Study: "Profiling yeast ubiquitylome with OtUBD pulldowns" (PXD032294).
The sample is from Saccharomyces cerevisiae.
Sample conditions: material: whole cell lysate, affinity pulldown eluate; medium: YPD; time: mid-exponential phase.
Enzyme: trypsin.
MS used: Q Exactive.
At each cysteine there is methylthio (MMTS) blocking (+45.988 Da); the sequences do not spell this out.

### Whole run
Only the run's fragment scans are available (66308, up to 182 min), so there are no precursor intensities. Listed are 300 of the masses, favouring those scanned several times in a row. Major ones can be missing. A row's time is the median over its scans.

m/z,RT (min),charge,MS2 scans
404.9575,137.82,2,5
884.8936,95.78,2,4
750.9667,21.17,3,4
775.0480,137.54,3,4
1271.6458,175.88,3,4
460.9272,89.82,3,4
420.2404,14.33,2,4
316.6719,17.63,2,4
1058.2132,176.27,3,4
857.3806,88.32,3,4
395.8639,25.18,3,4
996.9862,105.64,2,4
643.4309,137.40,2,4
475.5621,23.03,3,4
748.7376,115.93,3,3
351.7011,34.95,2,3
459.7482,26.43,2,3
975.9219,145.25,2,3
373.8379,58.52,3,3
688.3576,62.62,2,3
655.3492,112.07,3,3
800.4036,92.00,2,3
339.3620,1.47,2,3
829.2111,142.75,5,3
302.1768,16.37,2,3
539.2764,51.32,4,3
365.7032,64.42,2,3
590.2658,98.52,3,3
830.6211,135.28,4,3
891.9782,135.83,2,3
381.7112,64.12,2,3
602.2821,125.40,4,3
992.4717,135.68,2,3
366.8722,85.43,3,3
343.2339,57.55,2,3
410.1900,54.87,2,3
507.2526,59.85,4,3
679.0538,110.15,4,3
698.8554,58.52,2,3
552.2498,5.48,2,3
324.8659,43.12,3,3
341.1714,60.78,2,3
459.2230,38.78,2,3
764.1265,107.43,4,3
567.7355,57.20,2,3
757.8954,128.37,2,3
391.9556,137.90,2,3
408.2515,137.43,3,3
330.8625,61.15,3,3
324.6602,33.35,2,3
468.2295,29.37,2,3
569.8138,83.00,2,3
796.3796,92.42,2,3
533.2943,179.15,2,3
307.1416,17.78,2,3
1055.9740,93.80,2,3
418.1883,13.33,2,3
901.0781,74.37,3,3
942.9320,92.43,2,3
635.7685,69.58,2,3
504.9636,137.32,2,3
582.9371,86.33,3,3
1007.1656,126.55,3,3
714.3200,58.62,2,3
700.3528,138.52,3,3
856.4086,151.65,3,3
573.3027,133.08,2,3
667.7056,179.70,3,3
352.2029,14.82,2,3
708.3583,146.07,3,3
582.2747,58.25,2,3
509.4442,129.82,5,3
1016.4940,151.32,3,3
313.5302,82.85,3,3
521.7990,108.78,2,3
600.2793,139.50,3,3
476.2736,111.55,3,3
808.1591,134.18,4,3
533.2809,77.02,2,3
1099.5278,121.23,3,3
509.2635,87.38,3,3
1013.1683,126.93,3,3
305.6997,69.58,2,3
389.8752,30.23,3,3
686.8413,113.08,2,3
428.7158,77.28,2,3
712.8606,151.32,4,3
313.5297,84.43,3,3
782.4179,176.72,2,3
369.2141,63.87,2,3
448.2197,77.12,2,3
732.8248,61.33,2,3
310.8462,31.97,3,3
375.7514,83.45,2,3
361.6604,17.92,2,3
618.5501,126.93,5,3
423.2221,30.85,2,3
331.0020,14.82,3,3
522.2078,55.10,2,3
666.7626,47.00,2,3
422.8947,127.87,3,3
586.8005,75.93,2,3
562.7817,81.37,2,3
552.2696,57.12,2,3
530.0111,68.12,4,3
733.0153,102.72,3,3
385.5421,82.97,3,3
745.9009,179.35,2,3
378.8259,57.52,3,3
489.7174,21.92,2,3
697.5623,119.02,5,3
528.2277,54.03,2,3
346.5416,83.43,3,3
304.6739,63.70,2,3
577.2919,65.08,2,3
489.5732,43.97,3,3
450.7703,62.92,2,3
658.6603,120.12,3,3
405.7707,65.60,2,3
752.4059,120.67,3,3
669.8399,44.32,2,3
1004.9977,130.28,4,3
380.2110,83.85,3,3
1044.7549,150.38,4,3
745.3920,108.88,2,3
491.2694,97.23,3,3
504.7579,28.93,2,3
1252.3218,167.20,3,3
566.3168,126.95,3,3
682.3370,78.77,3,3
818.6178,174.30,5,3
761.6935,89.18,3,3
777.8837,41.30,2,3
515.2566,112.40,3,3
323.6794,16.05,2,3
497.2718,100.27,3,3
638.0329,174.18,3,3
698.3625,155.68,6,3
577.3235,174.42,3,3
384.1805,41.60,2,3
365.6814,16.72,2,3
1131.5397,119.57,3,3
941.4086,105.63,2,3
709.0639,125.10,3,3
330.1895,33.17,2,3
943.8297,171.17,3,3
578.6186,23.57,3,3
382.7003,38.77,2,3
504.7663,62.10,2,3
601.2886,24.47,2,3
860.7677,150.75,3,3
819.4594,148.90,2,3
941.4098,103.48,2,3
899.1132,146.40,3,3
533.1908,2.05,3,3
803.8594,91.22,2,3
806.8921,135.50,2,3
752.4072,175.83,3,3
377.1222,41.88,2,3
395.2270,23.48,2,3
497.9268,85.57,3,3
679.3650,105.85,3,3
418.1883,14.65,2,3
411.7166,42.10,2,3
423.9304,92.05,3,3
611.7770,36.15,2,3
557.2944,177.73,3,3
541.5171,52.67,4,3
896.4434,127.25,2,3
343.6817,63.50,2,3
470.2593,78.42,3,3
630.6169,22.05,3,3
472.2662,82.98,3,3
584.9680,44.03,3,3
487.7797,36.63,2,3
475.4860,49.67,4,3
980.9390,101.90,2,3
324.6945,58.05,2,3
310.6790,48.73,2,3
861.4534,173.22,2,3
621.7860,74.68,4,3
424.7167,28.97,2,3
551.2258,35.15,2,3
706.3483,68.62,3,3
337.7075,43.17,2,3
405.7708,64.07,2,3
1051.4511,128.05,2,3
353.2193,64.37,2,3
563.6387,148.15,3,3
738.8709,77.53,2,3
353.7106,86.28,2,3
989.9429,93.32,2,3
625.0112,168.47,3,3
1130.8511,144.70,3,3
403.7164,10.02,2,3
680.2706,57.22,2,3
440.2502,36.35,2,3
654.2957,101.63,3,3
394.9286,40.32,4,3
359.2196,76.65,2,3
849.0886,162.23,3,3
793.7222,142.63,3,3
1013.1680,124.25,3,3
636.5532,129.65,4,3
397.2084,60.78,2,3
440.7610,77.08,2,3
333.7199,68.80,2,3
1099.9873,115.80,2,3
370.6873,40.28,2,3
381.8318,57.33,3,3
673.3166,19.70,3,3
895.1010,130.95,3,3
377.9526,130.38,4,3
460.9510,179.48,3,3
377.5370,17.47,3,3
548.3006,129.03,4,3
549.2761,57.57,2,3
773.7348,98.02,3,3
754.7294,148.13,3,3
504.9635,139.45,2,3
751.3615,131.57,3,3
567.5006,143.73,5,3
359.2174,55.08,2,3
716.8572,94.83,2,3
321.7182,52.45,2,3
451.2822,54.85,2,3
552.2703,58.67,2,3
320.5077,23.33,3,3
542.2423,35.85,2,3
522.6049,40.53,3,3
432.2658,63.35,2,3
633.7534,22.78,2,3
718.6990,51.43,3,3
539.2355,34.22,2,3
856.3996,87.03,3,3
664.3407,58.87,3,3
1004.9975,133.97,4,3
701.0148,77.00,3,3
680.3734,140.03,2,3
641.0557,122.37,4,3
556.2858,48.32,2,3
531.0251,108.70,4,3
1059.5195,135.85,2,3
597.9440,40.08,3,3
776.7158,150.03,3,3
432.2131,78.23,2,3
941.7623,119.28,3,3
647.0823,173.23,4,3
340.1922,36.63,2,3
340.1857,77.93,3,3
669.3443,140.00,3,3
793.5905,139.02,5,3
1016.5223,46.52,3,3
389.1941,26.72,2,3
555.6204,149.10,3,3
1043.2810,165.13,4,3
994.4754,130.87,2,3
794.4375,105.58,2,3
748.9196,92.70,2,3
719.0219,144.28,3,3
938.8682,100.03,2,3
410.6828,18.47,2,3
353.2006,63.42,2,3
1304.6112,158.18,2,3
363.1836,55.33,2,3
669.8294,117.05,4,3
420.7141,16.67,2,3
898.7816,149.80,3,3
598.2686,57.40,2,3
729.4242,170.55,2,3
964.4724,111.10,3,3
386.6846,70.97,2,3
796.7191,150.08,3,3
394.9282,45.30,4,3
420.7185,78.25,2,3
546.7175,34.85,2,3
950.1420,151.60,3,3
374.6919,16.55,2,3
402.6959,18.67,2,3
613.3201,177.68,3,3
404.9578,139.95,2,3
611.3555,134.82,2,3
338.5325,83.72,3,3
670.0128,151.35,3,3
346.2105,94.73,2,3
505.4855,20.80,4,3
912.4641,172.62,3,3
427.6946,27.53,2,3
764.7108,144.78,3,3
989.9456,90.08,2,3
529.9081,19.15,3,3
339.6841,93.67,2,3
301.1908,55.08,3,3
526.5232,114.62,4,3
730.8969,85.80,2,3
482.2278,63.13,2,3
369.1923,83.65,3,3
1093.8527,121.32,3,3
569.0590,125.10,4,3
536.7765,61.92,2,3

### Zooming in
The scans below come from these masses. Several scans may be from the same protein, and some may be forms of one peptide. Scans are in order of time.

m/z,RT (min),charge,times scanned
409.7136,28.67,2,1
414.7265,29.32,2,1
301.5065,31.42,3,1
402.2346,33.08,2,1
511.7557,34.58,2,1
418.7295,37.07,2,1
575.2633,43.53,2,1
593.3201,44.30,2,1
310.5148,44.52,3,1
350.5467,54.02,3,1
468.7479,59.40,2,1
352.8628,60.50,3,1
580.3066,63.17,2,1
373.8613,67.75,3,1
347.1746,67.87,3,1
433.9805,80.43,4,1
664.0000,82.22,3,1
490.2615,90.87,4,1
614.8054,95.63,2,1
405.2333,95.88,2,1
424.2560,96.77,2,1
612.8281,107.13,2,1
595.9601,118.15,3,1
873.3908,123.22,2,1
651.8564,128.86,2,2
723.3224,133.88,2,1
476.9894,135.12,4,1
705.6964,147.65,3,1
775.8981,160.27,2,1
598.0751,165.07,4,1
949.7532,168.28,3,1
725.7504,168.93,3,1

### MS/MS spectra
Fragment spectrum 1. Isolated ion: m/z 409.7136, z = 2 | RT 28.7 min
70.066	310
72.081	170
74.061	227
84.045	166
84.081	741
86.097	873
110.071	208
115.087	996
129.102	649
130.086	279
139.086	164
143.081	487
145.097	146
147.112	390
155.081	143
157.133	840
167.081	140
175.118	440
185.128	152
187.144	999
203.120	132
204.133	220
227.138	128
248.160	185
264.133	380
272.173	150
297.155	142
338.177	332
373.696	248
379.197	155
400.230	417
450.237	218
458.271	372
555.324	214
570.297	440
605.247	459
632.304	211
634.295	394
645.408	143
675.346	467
First choice: AISM(+15.99)PQR 0.90
Ion assignments: 175.118 is y1, 400.230 is y3, 634.295 is y5, 185.128 is b2, 570.297 is y5-CH4SO, 157.133 is a2, 70.066 is Imm-P, 84.045 is Imm-Q-NH3, 86.097 is Imm-L/I

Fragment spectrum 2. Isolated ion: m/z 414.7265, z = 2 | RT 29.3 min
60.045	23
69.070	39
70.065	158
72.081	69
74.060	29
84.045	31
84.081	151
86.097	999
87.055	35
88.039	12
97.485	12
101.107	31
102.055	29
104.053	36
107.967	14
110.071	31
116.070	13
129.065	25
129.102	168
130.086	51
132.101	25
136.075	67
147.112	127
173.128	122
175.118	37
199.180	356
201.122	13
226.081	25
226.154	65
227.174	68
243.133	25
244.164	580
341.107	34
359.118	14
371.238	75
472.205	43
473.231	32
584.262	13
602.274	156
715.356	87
First choice: IIENDPK 0.99
Ion assignments: 147.112 is y1, 244.164 is y2, 473.231 is y4, 602.274 is y5, 715.356 is y6, 227.174 is b2, 129.102 is y1-H2O, 130.086 is y1-NH3, 226.154 is y2-H2O, 584.262 is y5-H2O, 199.180 is a2, 243.133 is int. IE, 341.107 is int. END-H2O, 359.118 is int. END, 472.205 is int. IEND, 70.065 is Imm-P, 84.045 is Imm-E-H2O, 84.081 is Imm-K-NH3, 86.097 is Imm-L/I, 87.055 is Imm-N, 88.039 is Imm-D, 101.107 is Imm-K, 102.055 is Imm-E

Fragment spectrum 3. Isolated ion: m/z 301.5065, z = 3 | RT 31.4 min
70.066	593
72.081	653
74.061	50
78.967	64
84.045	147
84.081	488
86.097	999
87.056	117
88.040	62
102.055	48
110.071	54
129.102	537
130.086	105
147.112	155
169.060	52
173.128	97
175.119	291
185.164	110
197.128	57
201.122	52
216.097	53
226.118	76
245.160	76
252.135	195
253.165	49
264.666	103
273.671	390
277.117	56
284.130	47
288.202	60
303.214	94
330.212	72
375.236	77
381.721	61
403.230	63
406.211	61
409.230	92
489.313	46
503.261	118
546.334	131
First choice: NELGSVKR 0.99
Ion assignments: 175.119 is y1, 303.214 is y2, 489.313 is y4, 245.160 is y4^2, 546.334 is y5, 273.671 is y5^2, 330.212 is y6^2, 264.666 is y5-H2O^2, 87.056 is a1, 216.097 is a2, 72.081 is Imm-V, 84.045 is Imm-E-H2O, 84.081 is Imm-K-NH3, 86.097 is Imm-L/I, 102.055 is Imm-E

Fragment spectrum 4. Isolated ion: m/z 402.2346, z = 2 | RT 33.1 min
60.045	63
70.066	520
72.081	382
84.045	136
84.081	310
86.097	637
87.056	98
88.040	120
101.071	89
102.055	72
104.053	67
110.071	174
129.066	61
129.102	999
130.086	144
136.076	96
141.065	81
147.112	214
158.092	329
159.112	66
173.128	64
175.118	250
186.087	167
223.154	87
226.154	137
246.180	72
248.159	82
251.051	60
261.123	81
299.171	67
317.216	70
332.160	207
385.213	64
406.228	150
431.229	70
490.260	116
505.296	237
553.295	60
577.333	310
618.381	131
First choice: NAIVGTTK 0.99
Ion assignments: 147.112 is y1, 248.159 is y2, 406.228 is y4, 505.296 is y5, 618.381 is y6, 186.087 is b2, 299.171 is b3, 129.102 is y1-H2O, 130.086 is y1-NH3, 87.056 is a1, 158.092 is a2, 72.081 is Imm-V, 84.081 is Imm-K-NH3, 86.097 is Imm-L/I

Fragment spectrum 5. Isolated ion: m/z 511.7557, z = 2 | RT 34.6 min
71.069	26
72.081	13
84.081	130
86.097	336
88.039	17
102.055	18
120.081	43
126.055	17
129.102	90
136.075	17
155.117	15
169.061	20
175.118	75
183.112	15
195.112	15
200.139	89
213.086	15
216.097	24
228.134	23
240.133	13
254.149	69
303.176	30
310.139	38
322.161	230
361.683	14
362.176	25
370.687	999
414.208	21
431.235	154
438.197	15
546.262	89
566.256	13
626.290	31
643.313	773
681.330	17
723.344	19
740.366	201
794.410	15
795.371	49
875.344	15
First choice: NINYQSQR 0.90; NINYSQQR 0.05
Ion assignments (first sequence): 175.118 is y1, 303.176 is y2, 681.330 is y5, 795.371 is y6, 228.134 is b2, 200.139 is a2, 86.097 is Imm-L/I, 136.075 is Imm-Y

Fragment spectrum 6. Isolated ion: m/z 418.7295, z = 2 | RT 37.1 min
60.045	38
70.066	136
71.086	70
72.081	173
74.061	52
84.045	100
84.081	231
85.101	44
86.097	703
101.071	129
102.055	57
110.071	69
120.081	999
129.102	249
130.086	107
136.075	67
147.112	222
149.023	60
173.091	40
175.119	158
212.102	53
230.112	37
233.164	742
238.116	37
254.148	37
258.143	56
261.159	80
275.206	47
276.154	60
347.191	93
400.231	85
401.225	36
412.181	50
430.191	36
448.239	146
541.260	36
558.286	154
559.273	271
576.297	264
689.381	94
First choice: FIQTAEK 0.99
Ion assignments: 147.112 is y1, 276.154 is y2, 347.191 is y3, 448.239 is y4, 576.297 is y5, 689.381 is y6, 261.159 is b2, 129.102 is y1-H2O, 130.086 is y1-NH3, 258.143 is y2-H2O, 558.286 is y5-H2O, 559.273 is y5-NH3, 233.164 is a2, 173.091 is int. TA, 212.102 is int. QT-H2O, 230.112 is int. QT, 430.191 is int. QTAE, 74.061 is Imm-T, 84.045 is Imm-E-H2O, 84.081 is Imm-K-NH3, 86.097 is Imm-L/I, 101.071 is Imm-Q, 102.055 is Imm-E, 120.081 is Imm-F

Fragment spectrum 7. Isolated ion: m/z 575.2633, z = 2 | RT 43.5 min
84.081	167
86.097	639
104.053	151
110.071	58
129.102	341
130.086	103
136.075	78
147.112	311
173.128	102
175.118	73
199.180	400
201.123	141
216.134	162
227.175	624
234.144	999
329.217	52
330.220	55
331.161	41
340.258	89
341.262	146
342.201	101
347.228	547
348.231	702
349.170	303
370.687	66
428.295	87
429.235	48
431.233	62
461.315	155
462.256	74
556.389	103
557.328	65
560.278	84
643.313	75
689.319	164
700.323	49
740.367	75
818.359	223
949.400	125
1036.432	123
First choice: LSMEEEQQR 0.99
Ion assignments: 175.118 is y1, 431.233 is y3, 560.278 is y4, 689.319 is y5, 818.359 is y6, 949.400 is y7, 1036.432 is y8, 201.123 is b2, 173.128 is a2, 86.097 is Imm-L/I, 104.053 is Imm-M

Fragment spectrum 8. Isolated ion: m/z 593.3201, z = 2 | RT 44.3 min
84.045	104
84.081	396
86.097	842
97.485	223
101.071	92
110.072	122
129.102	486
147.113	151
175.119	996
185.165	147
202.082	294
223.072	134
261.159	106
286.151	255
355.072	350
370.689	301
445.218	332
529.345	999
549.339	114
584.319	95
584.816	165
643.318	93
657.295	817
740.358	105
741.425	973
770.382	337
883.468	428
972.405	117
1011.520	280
First choice: SNSRPDLIQR 0.99
Ion assignments: 175.119 is y1, 529.345 is y4, 741.425 is y6, 202.082 is b2, 445.218 is b4, 657.295 is b6, 770.382 is b7, 883.468 is b8, 1011.520 is b9, 286.151 is y2-NH3, 584.319 is p-H2O^2, 84.045 is Imm-Q-NH3, 86.097 is Imm-L/I, 101.071 is Imm-Q

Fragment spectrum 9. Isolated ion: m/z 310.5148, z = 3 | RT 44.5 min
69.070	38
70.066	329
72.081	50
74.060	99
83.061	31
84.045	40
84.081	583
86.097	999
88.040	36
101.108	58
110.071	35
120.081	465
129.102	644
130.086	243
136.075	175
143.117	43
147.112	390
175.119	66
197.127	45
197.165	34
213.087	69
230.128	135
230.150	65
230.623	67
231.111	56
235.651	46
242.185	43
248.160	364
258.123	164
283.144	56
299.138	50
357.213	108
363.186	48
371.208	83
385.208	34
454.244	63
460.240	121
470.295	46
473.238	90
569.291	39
First choice: LKIDPDTK 0.99
Ion assignments: 147.112 is y1, 74.060 is y1^2, 248.160 is y2, 363.186 is y3, 460.240 is y4, 230.623 is y4^2, 242.185 is b2, 470.295 is b4, 235.651 is b4^2, 129.102 is y1-H2O, 130.086 is y1-NH3, 230.150 is y2-H2O, 213.087 is int. DP, 357.213 is int. KID, 70.066 is Imm-P, 84.081 is Imm-K-NH3, 86.097 is Imm-L/I, 88.040 is Imm-D, 101.108 is Imm-K

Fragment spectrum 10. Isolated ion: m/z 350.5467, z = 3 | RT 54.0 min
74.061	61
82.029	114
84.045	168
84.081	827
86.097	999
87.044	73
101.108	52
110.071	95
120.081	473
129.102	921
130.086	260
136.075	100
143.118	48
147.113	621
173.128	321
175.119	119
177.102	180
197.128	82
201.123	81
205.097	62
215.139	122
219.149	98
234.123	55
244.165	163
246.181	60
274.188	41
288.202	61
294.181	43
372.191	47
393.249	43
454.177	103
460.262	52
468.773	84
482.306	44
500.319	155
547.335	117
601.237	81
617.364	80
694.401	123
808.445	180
First choice: IKNFFRPK 0.99
Ion assignments: 147.113 is y1, 74.061 is y1^2, 244.165 is y2, 547.335 is y4, 694.401 is y5, 808.445 is y6, 468.773 is y7^2, 129.102 is y1-H2O, 130.086 is y1-NH3, 460.262 is y7-NH3^2, 84.081 is Imm-K-NH3, 86.097 is Imm-L/I, 101.108 is Imm-K, 120.081 is Imm-F

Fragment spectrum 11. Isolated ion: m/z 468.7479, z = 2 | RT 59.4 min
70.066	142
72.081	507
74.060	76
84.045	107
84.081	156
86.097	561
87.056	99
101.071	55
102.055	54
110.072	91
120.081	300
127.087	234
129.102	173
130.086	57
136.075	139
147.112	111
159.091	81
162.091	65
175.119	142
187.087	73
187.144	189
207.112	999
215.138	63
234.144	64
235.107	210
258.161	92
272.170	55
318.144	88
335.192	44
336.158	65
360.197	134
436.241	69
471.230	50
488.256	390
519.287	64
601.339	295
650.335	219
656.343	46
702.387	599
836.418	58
First choice: SFTLQNAR 0.99
Ion assignments: 175.119 is y1, 360.197 is y3, 488.256 is y4, 601.339 is y5, 702.387 is y6, 235.107 is b2, 336.158 is b3, 471.230 is y4-NH3, 318.144 is b3-H2O, 207.112 is a2, 187.144 is int. TL-CO, 215.138 is int. TL, 74.060 is Imm-T, 84.045 is Imm-Q-NH3, 86.097 is Imm-L/I, 87.056 is Imm-N, 101.071 is Imm-Q, 120.081 is Imm-F

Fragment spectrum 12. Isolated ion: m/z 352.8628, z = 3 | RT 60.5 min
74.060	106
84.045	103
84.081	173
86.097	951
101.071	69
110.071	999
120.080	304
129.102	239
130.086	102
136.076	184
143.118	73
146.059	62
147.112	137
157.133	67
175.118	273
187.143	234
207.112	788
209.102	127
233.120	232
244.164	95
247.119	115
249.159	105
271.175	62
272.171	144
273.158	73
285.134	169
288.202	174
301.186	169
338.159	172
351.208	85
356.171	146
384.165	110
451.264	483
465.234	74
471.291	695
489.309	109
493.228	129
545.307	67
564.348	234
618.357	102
First choice: HFAHLYIR 0.99
Ion assignments: 175.118 is y1, 288.202 is y2, 451.264 is y3, 564.348 is y4, 351.208 is y5^2, 285.134 is b2, 356.171 is b3, 493.228 is b4, 247.119 is b4^2, 271.175 is y2-NH3, 338.159 is b3-H2O, 465.234 is a4, 209.102 is int. AH, 86.097 is Imm-L/I, 110.071 is Imm-H, 120.080 is Imm-F, 136.076 is Imm-Y

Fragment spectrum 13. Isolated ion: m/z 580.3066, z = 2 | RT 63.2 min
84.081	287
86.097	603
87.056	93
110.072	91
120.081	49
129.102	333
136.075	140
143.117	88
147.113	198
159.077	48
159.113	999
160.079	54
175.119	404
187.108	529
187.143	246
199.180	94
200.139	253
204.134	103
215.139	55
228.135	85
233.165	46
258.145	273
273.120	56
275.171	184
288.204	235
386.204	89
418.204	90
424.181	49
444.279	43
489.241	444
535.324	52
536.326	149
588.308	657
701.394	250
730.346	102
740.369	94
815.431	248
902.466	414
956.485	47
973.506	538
First choice: SVASNLVANER 0.99
Ion assignments: 175.119 is y1, 418.204 is y3, 489.241 is y4, 588.308 is y5, 701.394 is y6, 815.431 is y7, 902.466 is y8, 973.506 is y9, 187.108 is b2, 258.145 is b3, 956.485 is y9-NH3, 159.113 is a2, 159.077 is int. AS, 200.139 is int. NL-CO, 228.135 is int. NL, 273.120 is int. ASN, 386.204 is int. ASNL, 86.097 is Imm-L/I, 87.056 is Imm-N

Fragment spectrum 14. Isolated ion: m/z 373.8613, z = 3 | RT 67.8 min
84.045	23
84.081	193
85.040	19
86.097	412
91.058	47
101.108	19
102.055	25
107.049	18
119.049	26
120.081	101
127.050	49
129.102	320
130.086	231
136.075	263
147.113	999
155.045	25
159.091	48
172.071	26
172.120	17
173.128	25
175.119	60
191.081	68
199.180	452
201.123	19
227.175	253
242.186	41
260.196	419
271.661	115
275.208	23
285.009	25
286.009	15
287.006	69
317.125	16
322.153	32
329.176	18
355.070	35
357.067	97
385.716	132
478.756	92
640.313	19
First choice: YWLDNPRR 0.99
Ion assignments: 175.119 is y1, 271.661 is y4^2, 329.176 is y5^2, 385.716 is y6^2, 478.756 is y7^2, 640.313 is y5-NH3, 322.153 is a2, 86.097 is Imm-L/I, 136.075 is Imm-Y, 159.091 is Imm-W

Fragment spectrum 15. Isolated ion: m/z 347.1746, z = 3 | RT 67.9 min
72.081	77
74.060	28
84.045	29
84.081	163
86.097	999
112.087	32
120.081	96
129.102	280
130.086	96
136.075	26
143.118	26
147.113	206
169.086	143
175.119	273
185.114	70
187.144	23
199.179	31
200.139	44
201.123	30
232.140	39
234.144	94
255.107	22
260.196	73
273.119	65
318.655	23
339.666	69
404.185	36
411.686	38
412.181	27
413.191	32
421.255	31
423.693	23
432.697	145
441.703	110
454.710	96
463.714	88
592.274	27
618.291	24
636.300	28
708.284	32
First choice: no confident match

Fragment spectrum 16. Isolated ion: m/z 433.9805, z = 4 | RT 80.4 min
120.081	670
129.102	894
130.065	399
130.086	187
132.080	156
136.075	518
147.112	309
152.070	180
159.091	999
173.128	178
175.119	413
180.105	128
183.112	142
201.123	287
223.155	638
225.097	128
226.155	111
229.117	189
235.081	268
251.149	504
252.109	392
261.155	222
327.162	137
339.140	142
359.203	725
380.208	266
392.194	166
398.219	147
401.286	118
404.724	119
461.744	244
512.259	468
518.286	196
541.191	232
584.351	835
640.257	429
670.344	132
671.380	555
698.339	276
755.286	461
First choice: HIFNWLNHSPKPSR 0.99
Ion assignments: 175.119 is y1, 359.203 is y3, 180.105 is y3^2, 584.351 is y5, 671.380 is y6, 404.724 is y7^2, 461.744 is y8^2, 518.286 is y9^2, 251.149 is b2, 398.219 is b3, 512.259 is b4, 698.339 is b5, 380.208 is b3-H2O, 223.155 is a2, 670.344 is a5, 225.097 is int. HS, 226.155 is int. PK, 252.109 is int. NH, 339.140 is int. NHS, 120.081 is Imm-F, 159.091 is Imm-W

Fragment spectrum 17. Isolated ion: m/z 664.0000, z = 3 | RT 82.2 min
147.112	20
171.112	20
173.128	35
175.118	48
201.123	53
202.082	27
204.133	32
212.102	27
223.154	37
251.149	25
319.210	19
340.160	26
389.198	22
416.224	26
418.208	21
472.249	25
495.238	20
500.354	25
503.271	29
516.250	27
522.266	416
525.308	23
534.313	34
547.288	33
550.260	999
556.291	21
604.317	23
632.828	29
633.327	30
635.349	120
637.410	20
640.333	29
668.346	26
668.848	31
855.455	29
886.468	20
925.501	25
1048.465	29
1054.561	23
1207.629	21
First choice: GANPNQAAGPGGATALHWAAR as its M+2 isotope 0.85
Ion assignments: 175.118 is y1, 503.271 is y4, 640.333 is y5, 925.501 is y8, 1207.629 is y12, 604.317 is y12^2, 632.828 is y13^2, 668.346 is y14^2, 340.160 is b4, 633.327 is y13^2+i, 668.848 is y14^2+i

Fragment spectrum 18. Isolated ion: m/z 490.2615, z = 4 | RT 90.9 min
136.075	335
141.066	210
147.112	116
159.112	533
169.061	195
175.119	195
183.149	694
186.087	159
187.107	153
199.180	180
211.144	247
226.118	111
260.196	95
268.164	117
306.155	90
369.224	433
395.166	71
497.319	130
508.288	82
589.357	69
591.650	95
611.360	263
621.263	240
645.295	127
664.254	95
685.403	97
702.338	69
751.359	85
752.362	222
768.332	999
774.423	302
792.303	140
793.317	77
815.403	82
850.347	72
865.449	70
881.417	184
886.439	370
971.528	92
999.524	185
First choice: ANPDRFEIGAIYNKPPR 0.90
Ion assignments: 175.119 is y1, 369.224 is y3, 497.319 is y4, 611.360 is y5, 774.423 is y6, 508.288 is y9^2, 591.650 is y15^3, 186.087 is b2, 169.061 is b2-NH3, 645.295 is int. PDRFE, 136.075 is Imm-Y

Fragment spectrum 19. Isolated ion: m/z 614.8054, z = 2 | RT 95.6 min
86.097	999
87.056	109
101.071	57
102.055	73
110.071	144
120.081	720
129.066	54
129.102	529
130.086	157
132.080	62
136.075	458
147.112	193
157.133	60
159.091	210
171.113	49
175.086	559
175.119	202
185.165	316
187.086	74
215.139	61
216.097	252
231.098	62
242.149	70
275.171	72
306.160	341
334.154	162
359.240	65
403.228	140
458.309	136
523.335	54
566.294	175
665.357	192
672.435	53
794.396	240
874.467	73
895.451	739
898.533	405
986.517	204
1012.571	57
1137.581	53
First choice: FWTEVYQGAK 0.99
Ion assignments: 147.112 is y1, 275.171 is y3, 403.228 is y4, 566.294 is y5, 665.357 is y6, 794.396 is y7, 895.451 is y8, 334.154 is b2, 129.102 is y1-H2O, 130.086 is y1-NH3, 306.160 is a2, 129.066 is int. GA, 231.098 is int. TE, 101.071 is Imm-Q, 102.055 is Imm-E, 120.081 is Imm-F, 136.075 is Imm-Y, 159.091 is Imm-W

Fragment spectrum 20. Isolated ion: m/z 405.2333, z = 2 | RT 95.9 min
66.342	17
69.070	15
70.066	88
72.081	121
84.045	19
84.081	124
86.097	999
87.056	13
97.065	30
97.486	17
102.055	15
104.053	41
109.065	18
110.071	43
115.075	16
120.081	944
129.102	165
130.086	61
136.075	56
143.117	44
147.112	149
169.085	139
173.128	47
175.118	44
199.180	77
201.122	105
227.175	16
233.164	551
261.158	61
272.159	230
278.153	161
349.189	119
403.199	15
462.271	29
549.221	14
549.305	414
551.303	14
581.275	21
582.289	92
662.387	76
First choice: FISLAMK 0.99
Ion assignments: 147.112 is y1, 278.153 is y2, 349.189 is y3, 462.271 is y4, 549.305 is y5, 662.387 is y6, 261.158 is b2, 129.102 is y1-H2O, 130.086 is y1-NH3, 233.164 is a2, 173.128 is int. IS-CO, 201.122 is int. IS, 272.159 is int. SLA, 403.199 is int. SLAM, 84.081 is Imm-K-NH3, 86.097 is Imm-L/I, 104.053 is Imm-M, 120.081 is Imm-F

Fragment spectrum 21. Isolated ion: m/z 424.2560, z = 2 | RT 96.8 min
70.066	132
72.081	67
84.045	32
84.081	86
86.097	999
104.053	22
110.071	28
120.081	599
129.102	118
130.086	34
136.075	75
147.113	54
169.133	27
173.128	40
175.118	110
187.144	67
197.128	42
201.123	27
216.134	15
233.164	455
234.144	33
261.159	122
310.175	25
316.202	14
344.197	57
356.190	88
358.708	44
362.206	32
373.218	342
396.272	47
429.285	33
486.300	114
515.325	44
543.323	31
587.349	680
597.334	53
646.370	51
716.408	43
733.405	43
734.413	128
First choice: LFTLPTR 0.99
Ion assignments: 175.118 is y1, 373.218 is y3, 486.300 is y4, 587.349 is y5, 734.413 is y6, 261.159 is b2, 362.206 is b3, 356.190 is y3-NH3, 716.408 is y6-H2O, 358.708 is y6-H2O^2, 344.197 is b3-H2O, 233.164 is a2, 70.066 is Imm-P, 86.097 is Imm-L/I, 120.081 is Imm-F

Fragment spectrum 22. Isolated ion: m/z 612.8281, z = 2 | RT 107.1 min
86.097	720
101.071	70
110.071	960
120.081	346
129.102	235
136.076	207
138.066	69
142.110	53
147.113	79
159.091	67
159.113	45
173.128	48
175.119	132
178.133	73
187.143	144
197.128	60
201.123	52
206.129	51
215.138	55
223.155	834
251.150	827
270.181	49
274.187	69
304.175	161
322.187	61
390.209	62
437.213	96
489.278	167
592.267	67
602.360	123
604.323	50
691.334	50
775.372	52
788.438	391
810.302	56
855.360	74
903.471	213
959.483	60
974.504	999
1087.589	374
First choice: HLADWLGTVGR 0.99
Ion assignments: 175.119 is y1, 489.278 is y5, 602.360 is y6, 788.438 is y7, 903.471 is y8, 974.504 is y9, 1087.589 is y10, 251.150 is b2, 322.187 is b3, 437.213 is b4, 304.175 is b3-H2O, 223.155 is a2, 173.128 is int. TV-CO, 201.123 is int. TV, 86.097 is Imm-L/I, 110.071 is Imm-H, 159.091 is Imm-W

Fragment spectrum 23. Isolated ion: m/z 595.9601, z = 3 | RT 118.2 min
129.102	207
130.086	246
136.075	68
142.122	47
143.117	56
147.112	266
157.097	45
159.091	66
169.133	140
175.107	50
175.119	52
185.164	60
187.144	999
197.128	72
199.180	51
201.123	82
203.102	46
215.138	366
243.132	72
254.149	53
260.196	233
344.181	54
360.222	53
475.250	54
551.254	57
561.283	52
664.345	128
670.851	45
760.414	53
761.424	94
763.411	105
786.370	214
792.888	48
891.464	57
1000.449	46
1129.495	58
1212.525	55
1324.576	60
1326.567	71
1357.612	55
First choice: TTEDFRSEFNAIDIK 0.90
Ion assignments: 147.112 is y1, 260.196 is y2, 475.250 is y8^2, 203.102 is b2, 129.102 is y1-H2O, 130.086 is y1-NH3, 175.107 is a2

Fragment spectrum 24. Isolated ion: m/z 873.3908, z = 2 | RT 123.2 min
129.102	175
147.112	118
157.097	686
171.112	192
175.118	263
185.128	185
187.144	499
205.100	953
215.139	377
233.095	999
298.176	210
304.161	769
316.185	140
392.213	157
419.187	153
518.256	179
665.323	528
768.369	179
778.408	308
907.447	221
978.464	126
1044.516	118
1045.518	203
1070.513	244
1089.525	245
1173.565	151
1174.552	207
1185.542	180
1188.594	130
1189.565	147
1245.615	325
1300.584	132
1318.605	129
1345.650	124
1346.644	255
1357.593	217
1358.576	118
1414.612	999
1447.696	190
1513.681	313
First choice: no confident match

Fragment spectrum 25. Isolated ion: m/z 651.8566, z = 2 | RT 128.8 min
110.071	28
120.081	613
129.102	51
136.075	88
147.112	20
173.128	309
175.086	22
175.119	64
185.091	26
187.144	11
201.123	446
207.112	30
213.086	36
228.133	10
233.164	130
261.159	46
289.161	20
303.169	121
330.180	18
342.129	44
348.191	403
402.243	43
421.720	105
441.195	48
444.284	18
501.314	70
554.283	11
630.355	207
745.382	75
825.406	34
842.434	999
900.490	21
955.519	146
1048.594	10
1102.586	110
First choice: SLFLPDEVINR 0.99
Ion assignments: 175.119 is y1, 289.161 is y2, 402.243 is y3, 501.314 is y4, 630.355 is y5, 745.382 is y6, 842.434 is y7, 421.720 is y7^2, 955.519 is y8, 1102.586 is y9, 201.123 is b2, 348.191 is b3, 825.406 is y7-NH3, 330.180 is b3-H2O, 173.128 is a2, 185.091 is int. PD-CO, 213.086 is int. PD, 228.133 is int. IN, 233.164 is int. LF-CO, 261.159 is int. LF, 342.129 is int. PDE, 441.195 is int. PDEV, 554.283 is int. PDEVI, 120.081 is Imm-F

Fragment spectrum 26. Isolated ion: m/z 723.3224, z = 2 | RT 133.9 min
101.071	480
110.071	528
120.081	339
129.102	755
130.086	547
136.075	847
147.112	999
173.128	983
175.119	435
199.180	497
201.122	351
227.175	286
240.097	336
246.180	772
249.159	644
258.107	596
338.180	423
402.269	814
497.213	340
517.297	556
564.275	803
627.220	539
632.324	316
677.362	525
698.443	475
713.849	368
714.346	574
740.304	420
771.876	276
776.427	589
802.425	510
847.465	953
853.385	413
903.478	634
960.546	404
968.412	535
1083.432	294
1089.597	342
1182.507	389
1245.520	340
First choice: SINYDLLSTCDR 0.99
Ion assignments: 175.119 is y1, 627.220 is y5, 740.304 is y6, 853.385 is y7, 968.412 is y8, 1245.520 is y10, 201.122 is b2, 173.128 is a2, 136.075 is Imm-Y
Probably mixed in: LLQELAVIPEYR (2+, m/z 722.41): 227.175 is b2, 338.180 is y2, 564.275 is y4, 677.362 is y5, 776.427 is y6, 847.465 is y7, 960.546 is y8

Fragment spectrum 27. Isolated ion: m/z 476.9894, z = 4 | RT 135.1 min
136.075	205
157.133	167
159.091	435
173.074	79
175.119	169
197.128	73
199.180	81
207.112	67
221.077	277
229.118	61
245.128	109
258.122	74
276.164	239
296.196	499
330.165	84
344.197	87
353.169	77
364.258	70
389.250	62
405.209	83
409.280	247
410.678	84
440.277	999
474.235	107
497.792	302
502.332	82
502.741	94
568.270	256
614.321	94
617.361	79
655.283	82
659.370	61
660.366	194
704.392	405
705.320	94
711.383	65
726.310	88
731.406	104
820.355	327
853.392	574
First choice: MKDVLQWAIDHYETR 0.99
Ion assignments: 175.119 is y1, 276.164 is y2, 405.209 is y3, 568.270 is y4, 705.320 is y5, 353.169 is y5^2, 820.355 is y6, 410.678 is y6^2, 502.741 is y8^2, 474.235 is b4, 136.075 is Imm-Y, 159.091 is Imm-W

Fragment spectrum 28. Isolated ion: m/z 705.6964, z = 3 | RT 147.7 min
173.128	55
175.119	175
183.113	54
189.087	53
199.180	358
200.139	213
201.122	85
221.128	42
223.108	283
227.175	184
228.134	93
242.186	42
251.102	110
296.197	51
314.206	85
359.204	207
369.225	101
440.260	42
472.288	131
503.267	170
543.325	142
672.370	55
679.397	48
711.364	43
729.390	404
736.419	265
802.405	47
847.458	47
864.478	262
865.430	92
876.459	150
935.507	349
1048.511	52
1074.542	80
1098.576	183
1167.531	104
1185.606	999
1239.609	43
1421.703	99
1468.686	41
First choice: SYGVLKPDMTFFGEALPSR 0.90
Ion assignments: 175.119 is y1, 359.204 is y3, 472.288 is y4, 543.325 is y5, 672.370 is y6, 729.390 is y7, 876.459 is y8, 251.102 is b2, 1239.609 is b11, 228.134 is y4-NH3^2, 223.108 is a2

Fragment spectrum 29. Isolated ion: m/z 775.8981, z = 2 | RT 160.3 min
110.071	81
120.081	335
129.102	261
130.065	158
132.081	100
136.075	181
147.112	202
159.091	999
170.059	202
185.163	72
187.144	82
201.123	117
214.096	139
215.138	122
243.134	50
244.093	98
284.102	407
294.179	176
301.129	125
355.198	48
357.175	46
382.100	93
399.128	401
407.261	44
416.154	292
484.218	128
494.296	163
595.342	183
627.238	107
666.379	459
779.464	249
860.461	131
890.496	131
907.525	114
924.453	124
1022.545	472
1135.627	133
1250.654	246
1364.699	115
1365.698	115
First choice: WNDIDQIATSLFK 0.99
Ion assignments: 147.112 is y1, 294.179 is y2, 407.261 is y3, 494.296 is y4, 595.342 is y5, 666.379 is y6, 779.464 is y7, 907.525 is y8, 1022.545 is y9, 1135.627 is y10, 1250.654 is y11, 1364.699 is y12, 301.129 is b2, 416.154 is b3, 129.102 is y1-H2O, 890.496 is y8-NH3, 284.102 is b2-NH3, 399.128 is b3-NH3, 627.238 is b5-NH3, 201.123 is int. SL, 244.093 is int. DQ, 357.175 is int. IDQ, 120.081 is Imm-F, 159.091 is Imm-W, 1365.698 is y12+i

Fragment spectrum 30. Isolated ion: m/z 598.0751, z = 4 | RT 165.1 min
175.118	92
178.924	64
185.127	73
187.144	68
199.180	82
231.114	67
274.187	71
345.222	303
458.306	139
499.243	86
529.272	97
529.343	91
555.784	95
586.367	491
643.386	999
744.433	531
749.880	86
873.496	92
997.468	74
First choice: KREDPWNAIIAGFFTGGALAVR 0.99
Ion assignments: 175.118 is y1, 274.187 is y2, 345.222 is y3, 458.306 is y4, 529.343 is y5, 586.367 is y6, 643.386 is y7, 744.433 is y8, 529.272 is b4, 997.468 is b8, 499.243 is b8^2, 555.784 is b9^2, 749.880 is b13^2, 873.496 is y9-H2O, 185.127 is int. AI

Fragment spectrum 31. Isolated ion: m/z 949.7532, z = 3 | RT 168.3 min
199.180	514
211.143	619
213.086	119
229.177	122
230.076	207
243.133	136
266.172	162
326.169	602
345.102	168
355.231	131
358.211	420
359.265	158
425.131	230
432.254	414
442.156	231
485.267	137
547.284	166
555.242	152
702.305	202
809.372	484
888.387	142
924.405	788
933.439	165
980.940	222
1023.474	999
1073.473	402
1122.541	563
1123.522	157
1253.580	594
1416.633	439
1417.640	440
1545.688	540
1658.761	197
First choice: DNDPLFWGDELEYMVVDFDDKER 0.99
Ion assignments: 432.254 is y3, 547.284 is y4, 809.372 is y6, 924.405 is y7, 1023.474 is y8, 1122.541 is y9, 1253.580 is y10, 1416.633 is y11, 1545.688 is y12, 1658.761 is y13, 1073.473 is y17^2, 230.076 is b2, 345.102 is b3, 442.156 is b4, 555.242 is b5, 702.305 is b6, 888.387 is b7, 425.131 is b4-NH3, 211.143 is int. PL, 213.086 is int. DP, 243.133 is int. EL, 326.169 is int. DPL, 358.211 is int. PLF, 1417.640 is y11+i

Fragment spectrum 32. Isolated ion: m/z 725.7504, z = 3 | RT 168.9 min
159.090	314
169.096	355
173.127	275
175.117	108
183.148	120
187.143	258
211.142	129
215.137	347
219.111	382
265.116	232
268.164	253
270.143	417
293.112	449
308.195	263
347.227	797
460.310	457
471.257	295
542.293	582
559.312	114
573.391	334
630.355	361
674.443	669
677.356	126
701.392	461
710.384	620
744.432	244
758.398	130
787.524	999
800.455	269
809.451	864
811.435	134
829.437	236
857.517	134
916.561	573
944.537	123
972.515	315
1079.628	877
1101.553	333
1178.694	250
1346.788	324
First choice: SSLPPLYAPAVYELTLISLK 0.99
Ion assignments: 347.227 is y3, 460.310 is y4, 573.391 is y5, 674.443 is y6, 787.524 is y7, 916.561 is y8, 1079.628 is y9, 1178.694 is y10, 1346.788 is y12, 944.537 is y17^2, 758.398 is b7, 829.437 is b8, 270.143 is b3-H2O, 811.435 is b8-H2O, 169.096 is int. AP, 183.148 is int. LP-CO, 187.143 is int. LT-CO, 211.142 is int. LP, 215.137 is int. LT, 265.116 is int. YE-CO, 268.164 is int. PAV, 293.112 is int. YE, 308.195 is int. LPP, 471.257 is int. PPLY, 542.293 is int. PPLYA

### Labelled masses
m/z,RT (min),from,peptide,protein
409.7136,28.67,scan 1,AISM(+15.99)PQR,YHR131C
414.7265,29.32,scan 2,IIENDPK,QDR2
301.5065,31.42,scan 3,NELGSVKR,PRI1
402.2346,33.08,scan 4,NAIVGTTK,YHR131C
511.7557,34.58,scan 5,NINYQSQR,YCK3
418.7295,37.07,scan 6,FIQTAEK,LAP2
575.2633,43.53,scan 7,LSMEEEQQR,RPN10
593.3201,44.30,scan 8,SNSRPDLIQR,YHR131C
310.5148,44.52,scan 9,LKIDPDTK,RPB11
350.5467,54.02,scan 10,IKNFFRPK,YHR131C
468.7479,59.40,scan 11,SFTLQNAR,YHR131C
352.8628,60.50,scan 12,HFAHLYIR,GSH1
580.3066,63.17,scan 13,SVASNLVANER,YHR131C
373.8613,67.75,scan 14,YWLDNPRR,PRI1
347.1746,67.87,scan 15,no label,-
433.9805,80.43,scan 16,HIFNWLNHSPKPSR,PRI1
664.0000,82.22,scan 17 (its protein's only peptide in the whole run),GANPNQAAGPGGATALHWAAR as its M+2 isotope,AKR2 (rests on one peptide)
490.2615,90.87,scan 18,ANPDRFEIGAIYNKPPR,PRI1
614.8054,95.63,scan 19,FWTEVYQGAK,BMS1
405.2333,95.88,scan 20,FISLAMK,PRI1
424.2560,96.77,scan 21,LFTLPTR,YHR131C
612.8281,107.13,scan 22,HLADWLGTVGR,LAP2
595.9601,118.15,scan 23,TTEDFRSEFNAIDIK,LAP2
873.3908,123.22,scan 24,no label,-
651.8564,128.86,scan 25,SLFLPDEVINR,GSH1
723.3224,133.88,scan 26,SINYDLLSTCDR,GSH1
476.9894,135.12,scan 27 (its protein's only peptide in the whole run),MKDVLQWAIDHYETR,GYP6 (rests on one peptide)
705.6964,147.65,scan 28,SYGVLKPDMTFFGEALPSR,HST1
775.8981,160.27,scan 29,WNDIDQIATSLFK,PRI1
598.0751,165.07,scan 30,KREDPWNAIIAGFFTGGALAVR,TIM17
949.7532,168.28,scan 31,DNDPLFWGDELEYMVVDFDDKER,GSH1
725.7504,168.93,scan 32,SSLPPLYAPAVYELTLISLK,YHR131C

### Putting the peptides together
- Scans 1, 4, 8, 10, 11, 13, 21 and 32: 8 peptides of PH domain-containing protein YHR131C (YHR131C, P38835). These scans cover residues 120-139, 213-219, 252-259, 354-363, 442-449, 509-515, 571-581 and 788-795 of its 850 residues.
- Scans 3, 14, 16, 18, 20 and 29: 6 peptides of DNA primase small subunit (PRI1, P10363). These scans cover residues 27-40, 75-91, 136-142, 261-268, 274-286 and 389-396 of its 409 residues.
- Scans 6, 22 and 23: 3 peptides of Leucine aminopeptidase 2 (LAP2, Q10740). These scans cover residues 285-291, 529-543 and 617-627 of its 671 residues.
- Scans 12, 25, 26 and 31: 4 peptides of Glutamate--cysteine ligase (GSH1, P32477). These scans cover residues 41-63, 183-193, 409-416 and 633-644 of its 678 residues.